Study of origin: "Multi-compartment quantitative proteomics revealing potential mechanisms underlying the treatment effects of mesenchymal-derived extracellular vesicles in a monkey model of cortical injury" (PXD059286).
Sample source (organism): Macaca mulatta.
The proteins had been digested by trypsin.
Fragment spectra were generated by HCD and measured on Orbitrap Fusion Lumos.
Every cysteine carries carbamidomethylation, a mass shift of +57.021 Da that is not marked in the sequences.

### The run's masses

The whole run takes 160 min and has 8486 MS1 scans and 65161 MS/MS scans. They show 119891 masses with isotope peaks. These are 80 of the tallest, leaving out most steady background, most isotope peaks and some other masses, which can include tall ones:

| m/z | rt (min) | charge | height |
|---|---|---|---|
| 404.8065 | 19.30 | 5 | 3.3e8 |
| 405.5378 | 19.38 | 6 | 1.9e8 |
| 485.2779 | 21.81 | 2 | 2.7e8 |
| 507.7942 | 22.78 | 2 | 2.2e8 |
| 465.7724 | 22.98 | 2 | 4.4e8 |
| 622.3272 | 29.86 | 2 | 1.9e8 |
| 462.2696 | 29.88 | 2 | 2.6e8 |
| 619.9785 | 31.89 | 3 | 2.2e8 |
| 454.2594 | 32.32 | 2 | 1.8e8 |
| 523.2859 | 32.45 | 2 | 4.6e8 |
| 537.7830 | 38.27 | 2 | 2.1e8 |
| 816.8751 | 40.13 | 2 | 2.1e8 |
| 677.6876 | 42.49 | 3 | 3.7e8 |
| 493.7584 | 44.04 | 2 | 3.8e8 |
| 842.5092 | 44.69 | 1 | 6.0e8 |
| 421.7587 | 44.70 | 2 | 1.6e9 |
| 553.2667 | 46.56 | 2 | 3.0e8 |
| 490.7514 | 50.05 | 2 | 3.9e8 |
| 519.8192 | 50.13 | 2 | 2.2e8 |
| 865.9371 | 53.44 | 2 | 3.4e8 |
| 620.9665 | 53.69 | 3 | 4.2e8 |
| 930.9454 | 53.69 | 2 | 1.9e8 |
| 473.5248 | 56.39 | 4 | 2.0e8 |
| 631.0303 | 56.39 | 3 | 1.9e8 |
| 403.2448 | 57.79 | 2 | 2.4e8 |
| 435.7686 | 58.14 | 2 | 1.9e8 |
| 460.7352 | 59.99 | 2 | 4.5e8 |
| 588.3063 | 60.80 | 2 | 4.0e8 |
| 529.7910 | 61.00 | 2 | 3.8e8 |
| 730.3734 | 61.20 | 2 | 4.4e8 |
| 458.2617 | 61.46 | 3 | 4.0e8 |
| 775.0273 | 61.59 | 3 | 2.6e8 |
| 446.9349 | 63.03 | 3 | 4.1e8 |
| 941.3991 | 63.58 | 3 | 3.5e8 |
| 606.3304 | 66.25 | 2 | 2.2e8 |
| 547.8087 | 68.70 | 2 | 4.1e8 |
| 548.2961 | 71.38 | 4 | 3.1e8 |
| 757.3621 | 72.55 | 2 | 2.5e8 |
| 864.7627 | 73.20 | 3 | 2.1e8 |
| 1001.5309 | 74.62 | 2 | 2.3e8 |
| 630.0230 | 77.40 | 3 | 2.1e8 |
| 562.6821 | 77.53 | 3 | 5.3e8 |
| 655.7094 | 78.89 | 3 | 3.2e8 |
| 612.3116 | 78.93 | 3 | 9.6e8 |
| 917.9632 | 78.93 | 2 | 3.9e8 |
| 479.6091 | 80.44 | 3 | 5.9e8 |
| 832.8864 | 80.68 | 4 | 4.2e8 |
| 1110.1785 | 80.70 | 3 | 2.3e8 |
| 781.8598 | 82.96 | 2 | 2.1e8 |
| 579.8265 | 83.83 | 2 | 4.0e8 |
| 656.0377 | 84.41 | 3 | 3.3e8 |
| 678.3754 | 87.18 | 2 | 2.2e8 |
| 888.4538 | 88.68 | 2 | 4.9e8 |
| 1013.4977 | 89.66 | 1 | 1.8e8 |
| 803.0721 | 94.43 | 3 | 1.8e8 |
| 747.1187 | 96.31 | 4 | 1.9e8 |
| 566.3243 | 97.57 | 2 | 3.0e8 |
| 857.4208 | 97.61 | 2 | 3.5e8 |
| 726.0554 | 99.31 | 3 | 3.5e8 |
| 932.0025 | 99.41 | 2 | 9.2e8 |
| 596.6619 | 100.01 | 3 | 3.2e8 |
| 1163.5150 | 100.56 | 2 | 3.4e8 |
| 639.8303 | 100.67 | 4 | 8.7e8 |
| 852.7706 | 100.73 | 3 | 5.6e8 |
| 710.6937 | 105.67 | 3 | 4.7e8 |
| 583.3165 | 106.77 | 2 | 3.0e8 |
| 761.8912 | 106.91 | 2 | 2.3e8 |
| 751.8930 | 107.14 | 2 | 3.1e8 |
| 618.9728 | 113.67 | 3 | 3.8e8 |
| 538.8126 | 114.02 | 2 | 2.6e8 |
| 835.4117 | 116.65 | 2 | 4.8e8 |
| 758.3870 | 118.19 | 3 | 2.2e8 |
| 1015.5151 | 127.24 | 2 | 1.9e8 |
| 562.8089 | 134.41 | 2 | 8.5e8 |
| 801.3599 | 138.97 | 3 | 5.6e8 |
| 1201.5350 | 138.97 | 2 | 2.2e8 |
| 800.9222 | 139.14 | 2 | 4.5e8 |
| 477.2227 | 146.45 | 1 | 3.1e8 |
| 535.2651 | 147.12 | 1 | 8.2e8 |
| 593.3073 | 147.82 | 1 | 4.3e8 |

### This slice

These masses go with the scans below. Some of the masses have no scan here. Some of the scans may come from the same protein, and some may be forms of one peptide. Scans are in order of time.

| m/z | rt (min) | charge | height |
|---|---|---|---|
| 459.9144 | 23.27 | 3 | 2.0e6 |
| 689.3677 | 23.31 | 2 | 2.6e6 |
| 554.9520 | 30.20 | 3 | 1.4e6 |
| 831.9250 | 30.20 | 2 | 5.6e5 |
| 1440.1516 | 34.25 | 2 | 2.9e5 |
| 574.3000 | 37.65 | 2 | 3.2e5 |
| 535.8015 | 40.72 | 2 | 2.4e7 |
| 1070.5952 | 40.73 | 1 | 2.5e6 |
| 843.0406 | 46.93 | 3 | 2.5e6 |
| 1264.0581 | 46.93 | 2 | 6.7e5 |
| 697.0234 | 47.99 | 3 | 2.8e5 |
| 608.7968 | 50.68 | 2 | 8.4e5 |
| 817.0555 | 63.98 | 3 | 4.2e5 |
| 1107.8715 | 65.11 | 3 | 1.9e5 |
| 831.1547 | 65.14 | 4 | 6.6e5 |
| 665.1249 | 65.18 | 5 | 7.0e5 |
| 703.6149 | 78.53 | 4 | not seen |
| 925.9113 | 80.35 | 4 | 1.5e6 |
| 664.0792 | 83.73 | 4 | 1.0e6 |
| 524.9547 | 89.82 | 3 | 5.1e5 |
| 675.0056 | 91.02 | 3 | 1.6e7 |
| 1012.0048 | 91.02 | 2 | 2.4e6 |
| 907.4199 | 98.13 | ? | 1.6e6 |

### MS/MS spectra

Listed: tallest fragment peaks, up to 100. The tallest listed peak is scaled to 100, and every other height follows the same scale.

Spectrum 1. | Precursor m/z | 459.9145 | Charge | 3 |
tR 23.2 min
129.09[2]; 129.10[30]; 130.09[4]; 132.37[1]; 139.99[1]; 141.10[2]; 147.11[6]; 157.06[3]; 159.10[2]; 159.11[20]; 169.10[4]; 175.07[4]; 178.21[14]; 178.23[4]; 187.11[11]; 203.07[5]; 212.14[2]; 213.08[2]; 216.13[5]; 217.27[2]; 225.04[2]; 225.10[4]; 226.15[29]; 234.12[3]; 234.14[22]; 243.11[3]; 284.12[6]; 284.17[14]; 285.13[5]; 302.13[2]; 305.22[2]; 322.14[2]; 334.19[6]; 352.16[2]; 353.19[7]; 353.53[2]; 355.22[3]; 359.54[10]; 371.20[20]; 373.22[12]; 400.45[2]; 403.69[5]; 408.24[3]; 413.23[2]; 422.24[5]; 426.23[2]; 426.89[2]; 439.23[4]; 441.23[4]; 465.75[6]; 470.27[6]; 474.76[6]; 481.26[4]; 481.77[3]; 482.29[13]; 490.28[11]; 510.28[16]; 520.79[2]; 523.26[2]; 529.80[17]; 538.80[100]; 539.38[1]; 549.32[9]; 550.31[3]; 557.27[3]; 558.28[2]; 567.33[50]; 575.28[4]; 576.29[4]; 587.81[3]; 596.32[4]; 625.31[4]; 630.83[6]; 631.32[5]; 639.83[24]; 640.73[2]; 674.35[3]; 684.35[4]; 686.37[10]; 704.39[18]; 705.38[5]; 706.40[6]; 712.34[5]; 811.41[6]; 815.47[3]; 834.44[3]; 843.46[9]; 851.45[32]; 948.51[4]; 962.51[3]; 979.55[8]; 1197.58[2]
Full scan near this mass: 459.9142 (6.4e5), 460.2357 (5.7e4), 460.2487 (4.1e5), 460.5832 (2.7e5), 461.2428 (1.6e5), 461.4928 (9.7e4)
Match: VSDPKFHPVHSK, confident, 99%
Source protein: Insulin-like growth factor-binding protein 3 (IGFBP3, I0FH47)
Identified fragments: y1-H2O = 129.10, y1-NH3 = 130.09, y1 = 147.11, a2 = 159.11, b2-H2O = 169.10, internal-SD-CO = 175.07, b2 = 187.11, internal-SD = 203.07, y2-H2O = 216.13, internal-HS = 225.10, internal-PK = 226.15, y2 = 234.14, b3-H2O = 284.12, y5++ = 284.17, internal-FH = 285.13, b3 = 302.13, internal-HPV = 334.19, y3-H2O = 353.19, y9+++ = 359.54, y3 = 371.20, internal-PKF = 373.22, internal-KFH = 413.23, y7++ = 426.23, y11+++ = 426.89, y4 = 470.27, y8++ = 490.28, internal-PKFH = 510.28, y9-H2O++ = 529.80, y9++ = 538.80, y5-H2O = 549.32, y5 = 567.33, y10++ = 596.32, y11-H2O++ = 630.83, y11-NH3++ = 631.32, y11++ = 639.83, b6 = 674.35, y6-H2O = 686.37, y6 = 704.39, b7 = 811.41, y7 = 851.45, y8 = 979.55

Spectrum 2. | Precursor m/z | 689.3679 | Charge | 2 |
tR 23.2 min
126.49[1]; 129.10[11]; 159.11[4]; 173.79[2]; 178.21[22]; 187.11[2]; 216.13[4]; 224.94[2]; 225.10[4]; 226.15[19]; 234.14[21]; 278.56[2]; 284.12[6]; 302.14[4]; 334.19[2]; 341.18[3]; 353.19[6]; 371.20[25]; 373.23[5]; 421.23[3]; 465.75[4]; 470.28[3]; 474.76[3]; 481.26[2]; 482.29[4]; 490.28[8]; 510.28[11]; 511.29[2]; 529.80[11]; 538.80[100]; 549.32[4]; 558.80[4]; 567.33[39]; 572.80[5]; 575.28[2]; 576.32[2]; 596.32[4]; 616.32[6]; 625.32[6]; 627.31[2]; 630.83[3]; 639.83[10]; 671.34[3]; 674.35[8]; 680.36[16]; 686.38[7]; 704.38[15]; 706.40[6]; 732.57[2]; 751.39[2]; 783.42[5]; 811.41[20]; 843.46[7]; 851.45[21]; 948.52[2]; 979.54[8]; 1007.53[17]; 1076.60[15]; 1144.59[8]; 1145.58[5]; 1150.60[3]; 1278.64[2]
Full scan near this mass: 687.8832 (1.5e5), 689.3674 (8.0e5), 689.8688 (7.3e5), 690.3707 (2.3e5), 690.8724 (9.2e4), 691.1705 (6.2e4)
Same neutral mass as scan 1, in a different charge state and at about the same time. The peaks in common include that scan's y5, y6, y7, y8, y8++, y9++, y10++ and y11++.
Match: VSDPKFHPVHSK, confident, 99%
Source protein: Insulin-like growth factor-binding protein 3 (IGFBP3, I0FH47)
Identified fragments: y1-H2O = 129.10, a2 = 159.11, b2 = 187.11, y2-H2O = 216.13, internal-HS = 225.10, internal-PK = 226.15, y2 = 234.14, b3-H2O = 284.12, b3 = 302.14, internal-HPV = 334.19, internal-DPK = 341.18, y3-H2O = 353.19, y3 = 371.20, internal-PKF = 373.23, y4 = 470.28, internal-FHPV = 481.26, y8++ = 490.28, internal-PKFH = 510.28, y9-H2O++ = 529.80, y9++ = 538.80, y5-H2O = 549.32, y5 = 567.33, b10++ = 572.80, y10++ = 596.32, b11++ = 616.32, y11-H2O++ = 630.83, y11++ = 639.83, b6 = 674.35, precursor-H2O++ = 680.36, y6-H2O = 686.38, y6 = 704.38, internal-PKFHPV = 706.40, a7 = 783.42, b7 = 811.41, y7 = 851.45, y8 = 979.54, b9 = 1007.53, y9 = 1076.60, b10 = 1144.59

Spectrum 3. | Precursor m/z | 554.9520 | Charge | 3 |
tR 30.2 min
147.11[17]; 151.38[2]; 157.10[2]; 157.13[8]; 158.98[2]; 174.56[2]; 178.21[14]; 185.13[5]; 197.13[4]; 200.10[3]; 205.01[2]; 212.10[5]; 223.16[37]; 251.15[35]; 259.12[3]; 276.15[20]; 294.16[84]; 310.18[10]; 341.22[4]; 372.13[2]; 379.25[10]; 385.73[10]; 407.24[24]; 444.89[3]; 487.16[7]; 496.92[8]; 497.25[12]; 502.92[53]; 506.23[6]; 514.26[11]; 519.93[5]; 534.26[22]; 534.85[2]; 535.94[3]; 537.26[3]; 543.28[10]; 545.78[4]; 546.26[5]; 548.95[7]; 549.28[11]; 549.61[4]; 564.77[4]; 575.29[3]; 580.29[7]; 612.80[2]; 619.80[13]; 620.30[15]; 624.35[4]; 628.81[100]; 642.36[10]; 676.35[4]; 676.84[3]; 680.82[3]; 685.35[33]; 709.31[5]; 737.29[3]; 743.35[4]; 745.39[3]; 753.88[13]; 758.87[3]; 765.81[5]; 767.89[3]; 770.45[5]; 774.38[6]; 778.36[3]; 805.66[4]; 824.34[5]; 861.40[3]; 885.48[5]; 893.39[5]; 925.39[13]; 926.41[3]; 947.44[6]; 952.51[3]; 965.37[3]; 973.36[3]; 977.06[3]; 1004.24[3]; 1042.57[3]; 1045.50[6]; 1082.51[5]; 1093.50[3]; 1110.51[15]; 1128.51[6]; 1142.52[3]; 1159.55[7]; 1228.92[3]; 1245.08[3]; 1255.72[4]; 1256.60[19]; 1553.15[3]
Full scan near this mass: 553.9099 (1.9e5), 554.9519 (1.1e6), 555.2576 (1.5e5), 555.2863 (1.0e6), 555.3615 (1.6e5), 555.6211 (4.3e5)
Match: GVHIPNCDKKGFYK, confident, 99%
Source protein: Insulin-like growth factor-binding protein 3 (IGFBP3, I0FH47)
Identified fragments: y1 = 147.11, b2 = 157.10, internal-PN = 212.10, internal-HI-CO = 223.16, internal-HI = 251.15, b3-H2O = 276.15, b3 = 294.16, y2 = 310.18, internal-PNC = 372.13, a4 = 379.25, y6++ = 385.73, b4 = 407.24, internal-PNCD = 487.16, y12+++ = 502.92, y4 = 514.26, y13+++ = 535.94, precursor-H2O+++ = 548.95, precursor-NH3+++ = 549.28, b10++ = 575.29, y9++ = 580.29, y10-H2O++ = 619.80, y10-NH3++ = 620.30, y10++ = 628.81, y5 = 642.36, y11-H2O++ = 676.35, y11-NH3++ = 676.84, y11++ = 685.35, internal-PNCDKK = 743.35, y12++ = 753.88, b13++ = 758.87, y6 = 770.45, b7 = 778.36, y7 = 885.48, b8 = 893.39, y8 = 1045.50, y9-NH3 = 1142.52, y9 = 1159.55, y10 = 1256.60

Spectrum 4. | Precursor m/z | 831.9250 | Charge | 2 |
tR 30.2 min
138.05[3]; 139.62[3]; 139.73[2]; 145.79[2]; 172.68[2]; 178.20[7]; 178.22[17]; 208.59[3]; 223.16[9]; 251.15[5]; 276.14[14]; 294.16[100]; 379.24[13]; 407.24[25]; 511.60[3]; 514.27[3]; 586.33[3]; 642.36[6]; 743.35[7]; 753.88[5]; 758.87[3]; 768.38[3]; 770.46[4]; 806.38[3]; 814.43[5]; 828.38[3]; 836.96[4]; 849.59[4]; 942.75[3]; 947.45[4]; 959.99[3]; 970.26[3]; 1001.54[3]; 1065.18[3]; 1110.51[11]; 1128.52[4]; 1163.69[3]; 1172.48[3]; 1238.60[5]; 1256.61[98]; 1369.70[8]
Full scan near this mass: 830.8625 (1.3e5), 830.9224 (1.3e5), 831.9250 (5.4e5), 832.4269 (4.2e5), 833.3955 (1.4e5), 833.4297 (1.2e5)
The same neutral mass as scan 3, at another charge and at about the same time. Shared peaks include scan 3's b3, b4, b13++, y4, y5, y6, y10 and y12++.
Match: GVHIPNCDKKGFYK, confident, 99%
Source protein: Insulin-like growth factor-binding protein 3 (IGFBP3, I0FH47)
Identified fragments: internal-HI-CO = 223.16, internal-HI = 251.15, b3-H2O = 276.14, b3 = 294.16, a4 = 379.24, b4 = 407.24, y4 = 514.27, y5 = 642.36, internal-PNCDKK = 743.35, y12++ = 753.88, b13++ = 758.87, y6 = 770.46, y10-H2O = 1238.60, y10 = 1256.61, y11 = 1369.70

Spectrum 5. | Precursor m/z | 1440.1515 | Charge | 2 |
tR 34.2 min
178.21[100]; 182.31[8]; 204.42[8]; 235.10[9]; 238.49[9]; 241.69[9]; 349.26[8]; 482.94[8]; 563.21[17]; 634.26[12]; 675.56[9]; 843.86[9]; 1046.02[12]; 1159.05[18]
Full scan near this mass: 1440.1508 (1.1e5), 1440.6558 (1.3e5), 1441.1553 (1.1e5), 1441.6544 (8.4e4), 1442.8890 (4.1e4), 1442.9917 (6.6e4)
Match: SHKSYSCQVTHEGSTVEKTVAPAECS, tentative, 60% or none of these, tentative, 40%
Source protein: Ig-like domain-containing protein (F7DKI0), if the peptide is right
Identified fragments: y5 = 563.21, y6 = 634.26, b21++ = 1159.05

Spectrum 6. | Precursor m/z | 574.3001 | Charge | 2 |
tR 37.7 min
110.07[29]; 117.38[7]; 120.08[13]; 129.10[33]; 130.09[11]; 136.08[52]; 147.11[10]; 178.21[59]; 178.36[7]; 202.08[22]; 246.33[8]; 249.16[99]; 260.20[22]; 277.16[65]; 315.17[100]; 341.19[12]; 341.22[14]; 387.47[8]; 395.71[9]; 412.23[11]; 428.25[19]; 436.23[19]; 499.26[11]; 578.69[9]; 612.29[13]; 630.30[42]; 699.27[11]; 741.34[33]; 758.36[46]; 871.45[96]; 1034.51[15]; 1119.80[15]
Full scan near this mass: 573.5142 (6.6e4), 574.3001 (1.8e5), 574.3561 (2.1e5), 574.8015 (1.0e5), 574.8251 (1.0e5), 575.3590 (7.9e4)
Match: LYLQMSAHGK, confident, 99%
Source protein: Cartilage acidic protein 1 (CRTAC1, F7F2K5)
Identified fragments: imm H = 110.07, y1-H2O = 129.10, y1-NH3 = 130.09, imm Y = 136.08, y1 = 147.11, a2 = 249.16, b2 = 277.16, y4 = 412.23, y8++ = 436.23, y5 = 499.26, y6-H2O = 612.29, y6 = 630.30, y7-NH3 = 741.34, y7 = 758.36, y8 = 871.45, y9 = 1034.51

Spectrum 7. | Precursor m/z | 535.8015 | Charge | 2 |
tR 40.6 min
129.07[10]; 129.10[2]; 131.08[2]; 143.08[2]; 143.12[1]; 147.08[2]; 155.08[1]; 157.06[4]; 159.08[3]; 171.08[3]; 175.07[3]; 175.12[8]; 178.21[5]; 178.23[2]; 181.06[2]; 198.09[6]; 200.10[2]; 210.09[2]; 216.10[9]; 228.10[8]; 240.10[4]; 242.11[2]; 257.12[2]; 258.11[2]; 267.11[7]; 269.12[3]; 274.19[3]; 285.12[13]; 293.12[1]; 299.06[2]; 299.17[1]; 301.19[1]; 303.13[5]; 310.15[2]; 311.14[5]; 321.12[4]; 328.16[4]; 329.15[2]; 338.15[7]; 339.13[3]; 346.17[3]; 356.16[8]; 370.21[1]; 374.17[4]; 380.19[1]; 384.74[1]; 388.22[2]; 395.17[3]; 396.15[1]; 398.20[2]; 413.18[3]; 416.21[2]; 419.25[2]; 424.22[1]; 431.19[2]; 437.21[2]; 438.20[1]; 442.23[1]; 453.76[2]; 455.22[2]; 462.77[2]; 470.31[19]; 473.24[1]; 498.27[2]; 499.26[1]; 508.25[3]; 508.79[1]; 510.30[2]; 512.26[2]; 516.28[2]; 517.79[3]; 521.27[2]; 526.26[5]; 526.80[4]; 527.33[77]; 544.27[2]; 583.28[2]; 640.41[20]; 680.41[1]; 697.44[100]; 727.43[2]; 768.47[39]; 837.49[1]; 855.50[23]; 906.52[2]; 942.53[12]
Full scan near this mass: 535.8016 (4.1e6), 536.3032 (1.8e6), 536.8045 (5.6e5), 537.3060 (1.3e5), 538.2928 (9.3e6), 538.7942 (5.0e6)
Match: GASSAGLGPVVR, confident, 99%
Source protein: Insulin-like growth factor-binding protein 3 (IGFBP3, I0FH47)
Identified fragments: b2 = 129.07, internal-AS-CO = 131.08, internal-SS-CO = 147.08, internal-GP = 155.08, internal-SS-H2O = 157.06, internal-AS = 159.08, internal-SS = 175.07, y1 = 175.12, b3-H2O = 198.09, b3 = 216.10, y2 = 274.19, b4-H2O = 285.12, internal-AGLG = 299.17, b4 = 303.13, a5 = 346.17, b5-H2O = 356.16, b5 = 374.17, y8++ = 384.74, b6-H2O = 413.18, y9-H2O++ = 419.25, b6 = 431.19, y10-H2O++ = 462.77, y4 = 470.31, y5-NH3 = 510.30, a7 = 516.28, b7-H2O = 526.26, precursor-H2O++ = 526.80, y5 = 527.33, b7 = 544.27, b8-H2O = 583.28, y6 = 640.41, y7-NH3 = 680.41, y7 = 697.44, y8 = 768.47, y9-H2O = 837.49, y9 = 855.50, y10 = 942.53

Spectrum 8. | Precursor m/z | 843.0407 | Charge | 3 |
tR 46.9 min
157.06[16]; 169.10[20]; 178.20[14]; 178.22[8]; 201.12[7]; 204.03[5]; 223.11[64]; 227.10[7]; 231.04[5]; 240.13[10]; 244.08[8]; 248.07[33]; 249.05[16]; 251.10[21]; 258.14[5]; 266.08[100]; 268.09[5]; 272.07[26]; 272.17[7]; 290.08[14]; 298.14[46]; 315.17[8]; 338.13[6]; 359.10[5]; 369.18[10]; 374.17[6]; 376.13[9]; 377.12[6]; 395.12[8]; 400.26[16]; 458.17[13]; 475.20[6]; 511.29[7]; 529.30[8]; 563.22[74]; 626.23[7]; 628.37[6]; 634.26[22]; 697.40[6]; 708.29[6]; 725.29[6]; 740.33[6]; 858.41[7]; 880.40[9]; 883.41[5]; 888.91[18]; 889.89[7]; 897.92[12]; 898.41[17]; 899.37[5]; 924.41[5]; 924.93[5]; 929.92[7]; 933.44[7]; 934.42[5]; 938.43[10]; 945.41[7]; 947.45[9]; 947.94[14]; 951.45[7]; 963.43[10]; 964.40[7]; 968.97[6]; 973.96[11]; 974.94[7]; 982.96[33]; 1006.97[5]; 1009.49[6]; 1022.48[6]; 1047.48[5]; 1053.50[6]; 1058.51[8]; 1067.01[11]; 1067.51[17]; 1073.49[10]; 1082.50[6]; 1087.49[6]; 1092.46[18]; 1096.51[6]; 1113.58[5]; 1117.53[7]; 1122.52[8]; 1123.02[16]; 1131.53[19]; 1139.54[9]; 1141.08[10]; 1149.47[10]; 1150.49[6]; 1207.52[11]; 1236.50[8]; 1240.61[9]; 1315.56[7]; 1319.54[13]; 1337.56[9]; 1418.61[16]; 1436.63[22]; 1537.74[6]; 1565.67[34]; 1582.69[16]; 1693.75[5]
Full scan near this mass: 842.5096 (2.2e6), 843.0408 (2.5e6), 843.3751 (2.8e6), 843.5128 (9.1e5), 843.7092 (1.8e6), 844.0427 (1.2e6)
Match: SYSCQVTHEGSTVEKTVAPAECS, confident, 99%
Source protein: Ig-like domain-containing protein (F7DKI0)
Identified fragments: internal-AP = 169.10, internal-VT = 201.12, a2 = 223.11, internal-APA = 240.13, y2-H2O = 248.07, b2 = 251.10, internal-EK = 258.14, y2 = 266.08, internal-EC-H2O = 272.07, internal-EC = 290.08, internal-PAE = 298.14, b3 = 338.13, internal-APAE = 369.18, internal-SCQ = 376.13, y3-H2O = 377.12, y3 = 395.12, internal-KTVA = 400.26, internal-PAEC = 458.17, internal-SCQV = 475.20, y5 = 563.22, b5 = 626.23, y6 = 634.26, b6 = 725.29, b16-H2O++ = 888.91, b16++ = 897.92, b16++ isotope = 898.41, b17-H2O++ = 938.43, b8-H2O = 945.41, b17++ = 947.45, b17++ isotope = 947.94, y18++ = 951.45, b18-H2O++ = 973.96, b18++ = 982.96, y19-NH3++ = 1006.97, b19-H2O++ = 1022.48, b20-NH3++ = 1058.51, b20++ = 1067.01, b20++ isotope = 1067.51, y10-H2O = 1073.49, b9 = 1092.46, b21-H2O++ = 1122.52, b21-NH3++ = 1123.02, b21++ = 1131.53, b10 = 1149.47, b11 = 1236.50, b12-H2O = 1319.54, b12 = 1337.56, b13-H2O = 1418.61, b13 = 1436.63, b14 = 1565.67, b15 = 1693.75

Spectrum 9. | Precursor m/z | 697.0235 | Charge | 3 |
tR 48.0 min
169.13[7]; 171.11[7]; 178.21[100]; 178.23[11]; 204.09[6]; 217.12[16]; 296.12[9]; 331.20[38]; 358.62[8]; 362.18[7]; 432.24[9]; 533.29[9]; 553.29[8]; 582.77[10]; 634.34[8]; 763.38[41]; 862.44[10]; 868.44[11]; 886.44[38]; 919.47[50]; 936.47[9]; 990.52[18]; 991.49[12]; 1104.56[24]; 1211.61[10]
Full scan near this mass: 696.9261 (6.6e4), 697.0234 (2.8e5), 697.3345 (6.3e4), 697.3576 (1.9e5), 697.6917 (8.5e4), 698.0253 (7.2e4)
Match: VAWKADGSAVNAGVETTTPSK, confident, 99%
Source protein: Ig-like domain-containing protein (F7DKI0)
Identified fragments: b2 = 171.11, y2-NH3 = 217.12, y3 = 331.20, y4 = 432.24, y5 = 533.29, y6 = 634.34, y7 = 763.38, y8 = 862.44, b9-H2O = 868.44, b9 = 886.44, y9 = 919.47, y10 = 990.52, y11 = 1104.56

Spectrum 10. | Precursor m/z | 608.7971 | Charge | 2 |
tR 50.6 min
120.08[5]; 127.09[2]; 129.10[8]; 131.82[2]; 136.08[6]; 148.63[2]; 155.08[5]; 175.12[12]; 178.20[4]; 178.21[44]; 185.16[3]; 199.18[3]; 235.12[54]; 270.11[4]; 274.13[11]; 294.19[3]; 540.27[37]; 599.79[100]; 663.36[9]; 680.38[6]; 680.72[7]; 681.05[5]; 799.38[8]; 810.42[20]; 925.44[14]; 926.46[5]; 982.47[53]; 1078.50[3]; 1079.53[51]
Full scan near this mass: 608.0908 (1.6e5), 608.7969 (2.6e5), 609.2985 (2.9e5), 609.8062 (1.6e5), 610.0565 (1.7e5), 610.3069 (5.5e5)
Match: HPGDFGNFAVR, confident, 99%
Source protein: Superoxide dismutase [Cu-Zn] (SOD3, F7H9D9)
Identified fragments: imm F = 120.08, internal-PG-CO = 127.09, internal-PG = 155.08, y1 = 175.12, b2 = 235.12, internal-PGD = 270.11, b3-H2O = 274.13, y10++ = 540.27, precursor-H2O++ = 599.79, y6 = 663.36, y7 = 810.42, y8 = 925.44, y9 = 982.47, y10 = 1079.53

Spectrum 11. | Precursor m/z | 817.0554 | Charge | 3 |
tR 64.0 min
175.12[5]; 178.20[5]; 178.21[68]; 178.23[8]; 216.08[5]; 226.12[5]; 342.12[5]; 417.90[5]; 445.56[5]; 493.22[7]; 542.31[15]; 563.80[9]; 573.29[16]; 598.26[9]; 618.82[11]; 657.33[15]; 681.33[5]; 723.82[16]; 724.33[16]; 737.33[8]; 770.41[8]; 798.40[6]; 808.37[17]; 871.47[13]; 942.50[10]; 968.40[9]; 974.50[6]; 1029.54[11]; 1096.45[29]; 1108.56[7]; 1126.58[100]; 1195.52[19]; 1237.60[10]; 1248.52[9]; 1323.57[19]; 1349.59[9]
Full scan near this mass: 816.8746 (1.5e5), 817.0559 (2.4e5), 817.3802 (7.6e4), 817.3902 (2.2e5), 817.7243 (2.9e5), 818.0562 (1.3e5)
Match: DGDGALHAACQVQPSATLDAAQPR, confident, 99%
Source protein: Superoxide dismutase [Cu-Zn] (SOD3, F7H9D9)
Identified fragments: y1 = 175.12, y5 = 542.31, y11++ = 563.80, b12++ = 598.26, y12-H2O++ = 618.82, y6 = 657.33, b8 = 737.33, y7 = 770.41, b9 = 808.37, y8 = 871.47, y9 = 942.50, b10 = 968.40, y10 = 1029.54, b11 = 1096.45, y11-H2O = 1108.56, y11 = 1126.58, b12 = 1195.52, y12-NH3 = 1237.60, b13 = 1323.57

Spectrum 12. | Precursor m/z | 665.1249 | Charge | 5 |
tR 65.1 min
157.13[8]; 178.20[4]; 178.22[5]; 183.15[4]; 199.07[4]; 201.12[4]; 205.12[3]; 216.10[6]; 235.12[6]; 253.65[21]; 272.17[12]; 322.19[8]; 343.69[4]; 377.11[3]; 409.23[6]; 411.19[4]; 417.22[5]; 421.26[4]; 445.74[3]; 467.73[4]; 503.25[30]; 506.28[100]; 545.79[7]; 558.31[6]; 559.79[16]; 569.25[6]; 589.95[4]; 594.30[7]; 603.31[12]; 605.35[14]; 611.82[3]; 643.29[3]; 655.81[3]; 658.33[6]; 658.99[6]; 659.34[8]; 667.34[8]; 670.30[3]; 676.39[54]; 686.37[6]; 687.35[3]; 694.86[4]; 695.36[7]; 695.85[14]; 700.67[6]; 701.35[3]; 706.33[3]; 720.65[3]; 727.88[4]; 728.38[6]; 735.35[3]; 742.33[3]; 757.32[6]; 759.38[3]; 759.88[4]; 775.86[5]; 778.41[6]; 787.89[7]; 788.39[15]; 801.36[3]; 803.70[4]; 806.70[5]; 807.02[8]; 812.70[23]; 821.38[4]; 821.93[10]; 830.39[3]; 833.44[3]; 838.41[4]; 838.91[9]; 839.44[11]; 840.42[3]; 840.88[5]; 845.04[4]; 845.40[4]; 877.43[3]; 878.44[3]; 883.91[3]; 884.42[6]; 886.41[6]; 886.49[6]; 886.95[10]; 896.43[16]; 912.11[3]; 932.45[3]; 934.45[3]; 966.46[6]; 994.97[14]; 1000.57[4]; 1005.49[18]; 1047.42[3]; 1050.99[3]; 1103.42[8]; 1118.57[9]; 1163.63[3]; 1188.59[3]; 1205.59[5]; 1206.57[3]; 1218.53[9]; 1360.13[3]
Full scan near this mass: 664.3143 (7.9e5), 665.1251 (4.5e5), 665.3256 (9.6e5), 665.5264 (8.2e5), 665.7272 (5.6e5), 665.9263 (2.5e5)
Match: AIHVHQFGDLSQGCESTGPHYNPLAVPHPR, confident, 99%
Source protein: Superoxide dismutase [Cu-Zn] (SOD3, F7H9D9)
Identified fragments: a2 = 157.13, internal-LS = 201.12, y3++ = 205.12, internal-SQ = 216.10, internal-PH = 235.12, y4++ = 253.65, y2 = 272.17, b3 = 322.19, b6++ = 343.69, internal-CES = 377.11, y3 = 409.23, b7++ = 417.22, b4 = 421.26, b8++ = 445.74, b9++ = 503.25, y4 = 506.28, b5 = 558.31, b10++ = 559.79, b11-H2O++ = 594.30, b11++ = 603.31, y5 = 605.35, b12-H2O++ = 658.33, b12++ = 667.34, y6 = 676.39, b6 = 686.37, b13++ = 695.85, y13++ = 727.88, y13++ isotope = 728.38, y20+++ = 735.35, b14++ = 775.86, y14++ = 778.41, b22+++ = 812.70, y15++ = 821.93, y23+++ = 830.39, b7 = 833.44, b23+++ = 845.04, y16-H2O++ = 877.43, y17++ = 966.46, y18++ = 994.97, y9 = 1000.57, b9 = 1005.49, b10 = 1118.57, y10 = 1163.63, b11-NH3 = 1188.59, b22++ = 1218.53

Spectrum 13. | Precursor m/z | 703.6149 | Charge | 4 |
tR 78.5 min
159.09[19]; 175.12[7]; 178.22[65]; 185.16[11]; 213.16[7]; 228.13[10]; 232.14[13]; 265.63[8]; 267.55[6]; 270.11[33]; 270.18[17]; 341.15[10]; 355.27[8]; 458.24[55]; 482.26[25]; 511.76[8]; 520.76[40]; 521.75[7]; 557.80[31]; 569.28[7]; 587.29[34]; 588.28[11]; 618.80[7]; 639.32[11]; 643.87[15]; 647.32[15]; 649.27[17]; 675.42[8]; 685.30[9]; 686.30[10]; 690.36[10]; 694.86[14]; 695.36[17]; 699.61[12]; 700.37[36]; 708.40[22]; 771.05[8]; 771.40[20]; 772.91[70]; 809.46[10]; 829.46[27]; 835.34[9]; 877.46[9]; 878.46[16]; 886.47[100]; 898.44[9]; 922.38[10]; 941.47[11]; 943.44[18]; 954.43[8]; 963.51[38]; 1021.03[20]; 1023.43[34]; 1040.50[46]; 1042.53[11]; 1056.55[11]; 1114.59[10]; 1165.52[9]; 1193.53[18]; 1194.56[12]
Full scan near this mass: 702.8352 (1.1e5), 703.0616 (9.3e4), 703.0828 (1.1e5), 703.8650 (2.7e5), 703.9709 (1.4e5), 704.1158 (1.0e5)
Match: VIRREHGDPLIEELNPGDALEPEGR, confident, 99%
Source protein: Cartilage acidic protein 1 (CRTAC1, F7F2K5)
Identified fragments: y1 = 175.12, a2 = 185.16, b2 = 213.16, internal-LN = 228.13, y2 = 232.14, internal-GDP = 270.11, internal-PGDA = 341.15, y4 = 458.24, b8++ = 482.26, y10-H2O++ = 511.76, y10++ = 520.76, y5-H2O = 569.28, y5 = 587.29, b11++ = 643.87, y6 = 700.37, b12++ = 708.40, y7 = 771.40, b13++ = 772.91, b14++ = 829.46, b15-H2O++ = 877.46, b15++ = 886.47, y9 = 943.44, b8 = 963.51, b18++ = 1021.03, y10 = 1040.50, b9-H2O = 1042.53, b19++ = 1056.55

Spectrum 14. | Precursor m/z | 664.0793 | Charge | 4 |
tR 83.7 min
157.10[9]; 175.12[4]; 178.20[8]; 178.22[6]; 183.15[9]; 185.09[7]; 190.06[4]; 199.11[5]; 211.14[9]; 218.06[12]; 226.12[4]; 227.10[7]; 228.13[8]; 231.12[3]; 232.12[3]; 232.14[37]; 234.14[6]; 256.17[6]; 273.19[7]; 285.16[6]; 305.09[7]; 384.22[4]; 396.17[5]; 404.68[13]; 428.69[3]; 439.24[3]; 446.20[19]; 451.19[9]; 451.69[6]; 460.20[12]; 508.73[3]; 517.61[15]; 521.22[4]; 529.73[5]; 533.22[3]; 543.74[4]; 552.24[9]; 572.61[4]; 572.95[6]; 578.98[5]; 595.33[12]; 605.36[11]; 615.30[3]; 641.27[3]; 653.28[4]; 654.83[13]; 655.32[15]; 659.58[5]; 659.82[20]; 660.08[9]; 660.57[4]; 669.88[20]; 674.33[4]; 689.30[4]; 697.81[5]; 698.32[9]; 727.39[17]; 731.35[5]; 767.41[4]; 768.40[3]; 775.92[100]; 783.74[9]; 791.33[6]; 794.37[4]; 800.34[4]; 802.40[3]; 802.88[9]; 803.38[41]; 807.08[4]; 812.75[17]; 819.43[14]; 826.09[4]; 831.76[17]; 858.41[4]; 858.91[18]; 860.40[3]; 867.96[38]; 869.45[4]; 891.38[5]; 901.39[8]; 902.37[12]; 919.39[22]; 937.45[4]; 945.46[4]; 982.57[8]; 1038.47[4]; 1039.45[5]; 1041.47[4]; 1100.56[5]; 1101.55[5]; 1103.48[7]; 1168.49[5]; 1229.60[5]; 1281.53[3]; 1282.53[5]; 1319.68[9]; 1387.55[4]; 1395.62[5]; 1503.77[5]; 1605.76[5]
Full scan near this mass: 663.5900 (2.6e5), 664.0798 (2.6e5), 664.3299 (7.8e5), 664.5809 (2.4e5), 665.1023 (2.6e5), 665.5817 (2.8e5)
Match: CGSGLRCQPSPDEARPLQALLDGR, confident, 99%
Source protein: Insulin-like growth factor-binding protein 3 (IGFBP3, I0FH47)
Identified fragments: internal-PS-CO = 157.10, y1 = 175.12, internal-PL-CO = 183.15, internal-PS = 185.09, a2 = 190.06, internal-PL = 211.14, b2 = 218.06, internal-QP = 226.12, y2 = 232.14, b3 = 305.09, b7++ = 396.17, b8-H2O++ = 451.19, b8++ = 460.20, b9++ = 508.73, y14+++ = 517.61, b10++ = 552.24, y16+++ = 578.98, y11++ = 605.36, precursor-NH3++++ = 659.82, precursor-NH3++++ isotope = 660.08, y12++ = 669.88, y13++ = 727.39, y14++ = 775.92, y21+++ = 783.74, b7 = 791.33, y22+++ = 812.75, y15++ = 819.43, y23+++ = 831.76, y16++ = 867.96, b8-NH3 = 902.37, b8 = 919.39, y9 = 982.57

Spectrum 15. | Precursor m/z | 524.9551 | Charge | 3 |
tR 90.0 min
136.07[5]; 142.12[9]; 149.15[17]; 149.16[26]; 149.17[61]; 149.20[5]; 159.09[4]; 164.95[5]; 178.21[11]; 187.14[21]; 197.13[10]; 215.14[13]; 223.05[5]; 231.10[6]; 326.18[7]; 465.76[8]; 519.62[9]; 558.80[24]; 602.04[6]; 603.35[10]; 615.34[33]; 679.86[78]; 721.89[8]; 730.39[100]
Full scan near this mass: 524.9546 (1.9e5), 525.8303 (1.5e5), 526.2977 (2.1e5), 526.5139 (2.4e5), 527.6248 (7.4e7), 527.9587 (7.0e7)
Match: ITEIWQELTQRR, fairly confident, 90%
Source protein: Superoxide dismutase [Cu-Zn] (SOD3, F7H9D9)
Identified fragments: imm W = 159.09, a2 = 187.14, b2-H2O = 197.13, b2 = 215.14, internal-TE = 231.10, y7++ = 465.76, y8++ = 558.80, y9++ = 615.34, y10++ = 679.86, y11++ = 730.39

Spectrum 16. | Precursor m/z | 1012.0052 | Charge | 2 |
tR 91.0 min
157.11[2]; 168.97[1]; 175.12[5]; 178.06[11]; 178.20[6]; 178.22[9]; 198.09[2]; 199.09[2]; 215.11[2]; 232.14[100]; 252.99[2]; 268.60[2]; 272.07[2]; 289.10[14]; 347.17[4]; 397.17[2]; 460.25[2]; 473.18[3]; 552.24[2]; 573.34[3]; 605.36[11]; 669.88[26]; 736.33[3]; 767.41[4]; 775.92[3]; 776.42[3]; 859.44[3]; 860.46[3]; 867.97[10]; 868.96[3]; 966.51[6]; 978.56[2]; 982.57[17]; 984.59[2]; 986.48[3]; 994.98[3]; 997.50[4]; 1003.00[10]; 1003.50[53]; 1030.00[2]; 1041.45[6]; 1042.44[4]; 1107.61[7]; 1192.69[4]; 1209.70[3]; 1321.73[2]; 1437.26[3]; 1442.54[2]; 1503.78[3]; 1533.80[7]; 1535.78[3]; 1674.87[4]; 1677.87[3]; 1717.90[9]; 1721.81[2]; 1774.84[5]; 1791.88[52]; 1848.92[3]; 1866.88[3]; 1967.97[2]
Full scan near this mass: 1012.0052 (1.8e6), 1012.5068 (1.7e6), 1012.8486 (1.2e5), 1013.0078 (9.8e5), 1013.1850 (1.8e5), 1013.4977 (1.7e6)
Against scan 14, the neutral mass is about 630.29 Da lighter. Recurring here: that scan's y1, y2, y9, y11++, y12++, y14++ and y16++. Moved by the same mass: scan 14's b8 to 289.10 (b2 here).
Match: CQPSPDEARPLQALLDGR, confident, 99%
Source protein: Insulin-like growth factor-binding protein 3 (IGFBP3, I0FH47)
Identified fragments: y1-H2O = 157.11, y1 = 175.12, y2-NH3 = 215.11, y2 = 232.14, b2-NH3 = 272.07, b2 = 289.10, y3 = 347.17, y4 = 460.25, b4 = 473.18, y5 = 573.34, y11++ = 605.36, y12++ = 669.88, y14-NH3++ = 767.41, y14++ = 775.92, y14++ isotope = 776.42, y16-NH3++ = 859.44, y16++ = 867.97, y9 = 982.57, precursor-H2O++ = 1003.00, precursor-NH3++ = 1003.50, b9 = 1041.45, y11-NH3 = 1192.69, y11 = 1209.70, y12-NH3 = 1321.73, y14-NH3 = 1533.80, y16-NH3 = 1717.90, b16-NH3 = 1774.84, b16 = 1791.88, b17 = 1848.92

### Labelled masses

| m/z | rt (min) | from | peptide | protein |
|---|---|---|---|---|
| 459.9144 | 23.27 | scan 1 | VSDPKFHPVHSK | IGFBP3 |
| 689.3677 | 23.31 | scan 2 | VSDPKFHPVHSK | IGFBP3 |
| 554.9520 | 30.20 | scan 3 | GVHIPNCDKKGFYK | IGFBP3 |
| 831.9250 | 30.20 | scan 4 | GVHIPNCDKKGFYK | IGFBP3 |
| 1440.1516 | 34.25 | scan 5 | SHKSYSCQVTHEGSTVEKTVAPAECS (uncertain) | Ig-like domain-containing protein (F7DKI0), if the peptide is right |
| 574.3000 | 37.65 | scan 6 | LYLQMSAHGK | CRTAC1 |
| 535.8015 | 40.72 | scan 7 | GASSAGLGPVVR | IGFBP3 |
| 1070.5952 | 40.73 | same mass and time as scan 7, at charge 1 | GASSAGLGPVVR | IGFBP3 |
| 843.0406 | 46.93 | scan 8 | SYSCQVTHEGSTVEKTVAPAECS | Ig-like domain-containing protein (F7DKI0) |
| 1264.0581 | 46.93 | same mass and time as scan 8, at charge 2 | SYSCQVTHEGSTVEKTVAPAECS | Ig-like domain-containing protein (F7DKI0) |
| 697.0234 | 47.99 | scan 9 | VAWKADGSAVNAGVETTTPSK | Ig-like domain-containing protein (F7DKI0) |
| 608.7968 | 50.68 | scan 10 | HPGDFGNFAVR | SOD3 |
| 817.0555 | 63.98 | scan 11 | DGDGALHAACQVQPSATLDAAQPR | SOD3 |
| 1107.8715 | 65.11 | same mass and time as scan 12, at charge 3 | AIHVHQFGDLSQGCESTGPHYNPLAVPHPR | SOD3 |
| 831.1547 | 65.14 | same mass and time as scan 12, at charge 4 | AIHVHQFGDLSQGCESTGPHYNPLAVPHPR | SOD3 |
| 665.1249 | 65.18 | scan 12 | AIHVHQFGDLSQGCESTGPHYNPLAVPHPR | SOD3 |
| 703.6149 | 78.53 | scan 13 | VIRREHGDPLIEELNPGDALEPEGR | CRTAC1 |
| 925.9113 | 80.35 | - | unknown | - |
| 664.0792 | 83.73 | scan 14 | CGSGLRCQPSPDEARPLQALLDGR | IGFBP3 |
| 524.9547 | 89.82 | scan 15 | ITEIWQELTQRR | SOD3 |
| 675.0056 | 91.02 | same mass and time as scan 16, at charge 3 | CQPSPDEARPLQALLDGR | IGFBP3 |
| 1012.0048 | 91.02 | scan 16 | CQPSPDEARPLQALLDGR | IGFBP3 |
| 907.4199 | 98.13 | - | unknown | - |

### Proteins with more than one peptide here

- Scans 1, 2, 3, 4, 7, 14 and 16: 5 peptides of Insulin-like growth factor-binding protein 3 (IGFBP3, I0FH47). These scans cover residues 28-39, 88-111, 160-171 and 234-247 of its 291 residues.
- Scans 6 and 13: 2 peptides of Cartilage acidic protein 1 (CRTAC1, F7F2K5). These scans cover residues 317-326 and 377-401 of its 659 residues.
- Scans 8 and 9: 2 peptides of Ig-like domain-containing protein (F7DKI0). These scans cover residues 150-170 and 194-216 of its 216 residues. Scan 5 may belong here too.
- Scans 10, 11, 12 and 15: 4 peptides of Superoxide dismutase [Cu-Zn] (SOD3, F7H9D9). These scans cover residues 42-77 and 112-152 of its 240 residues.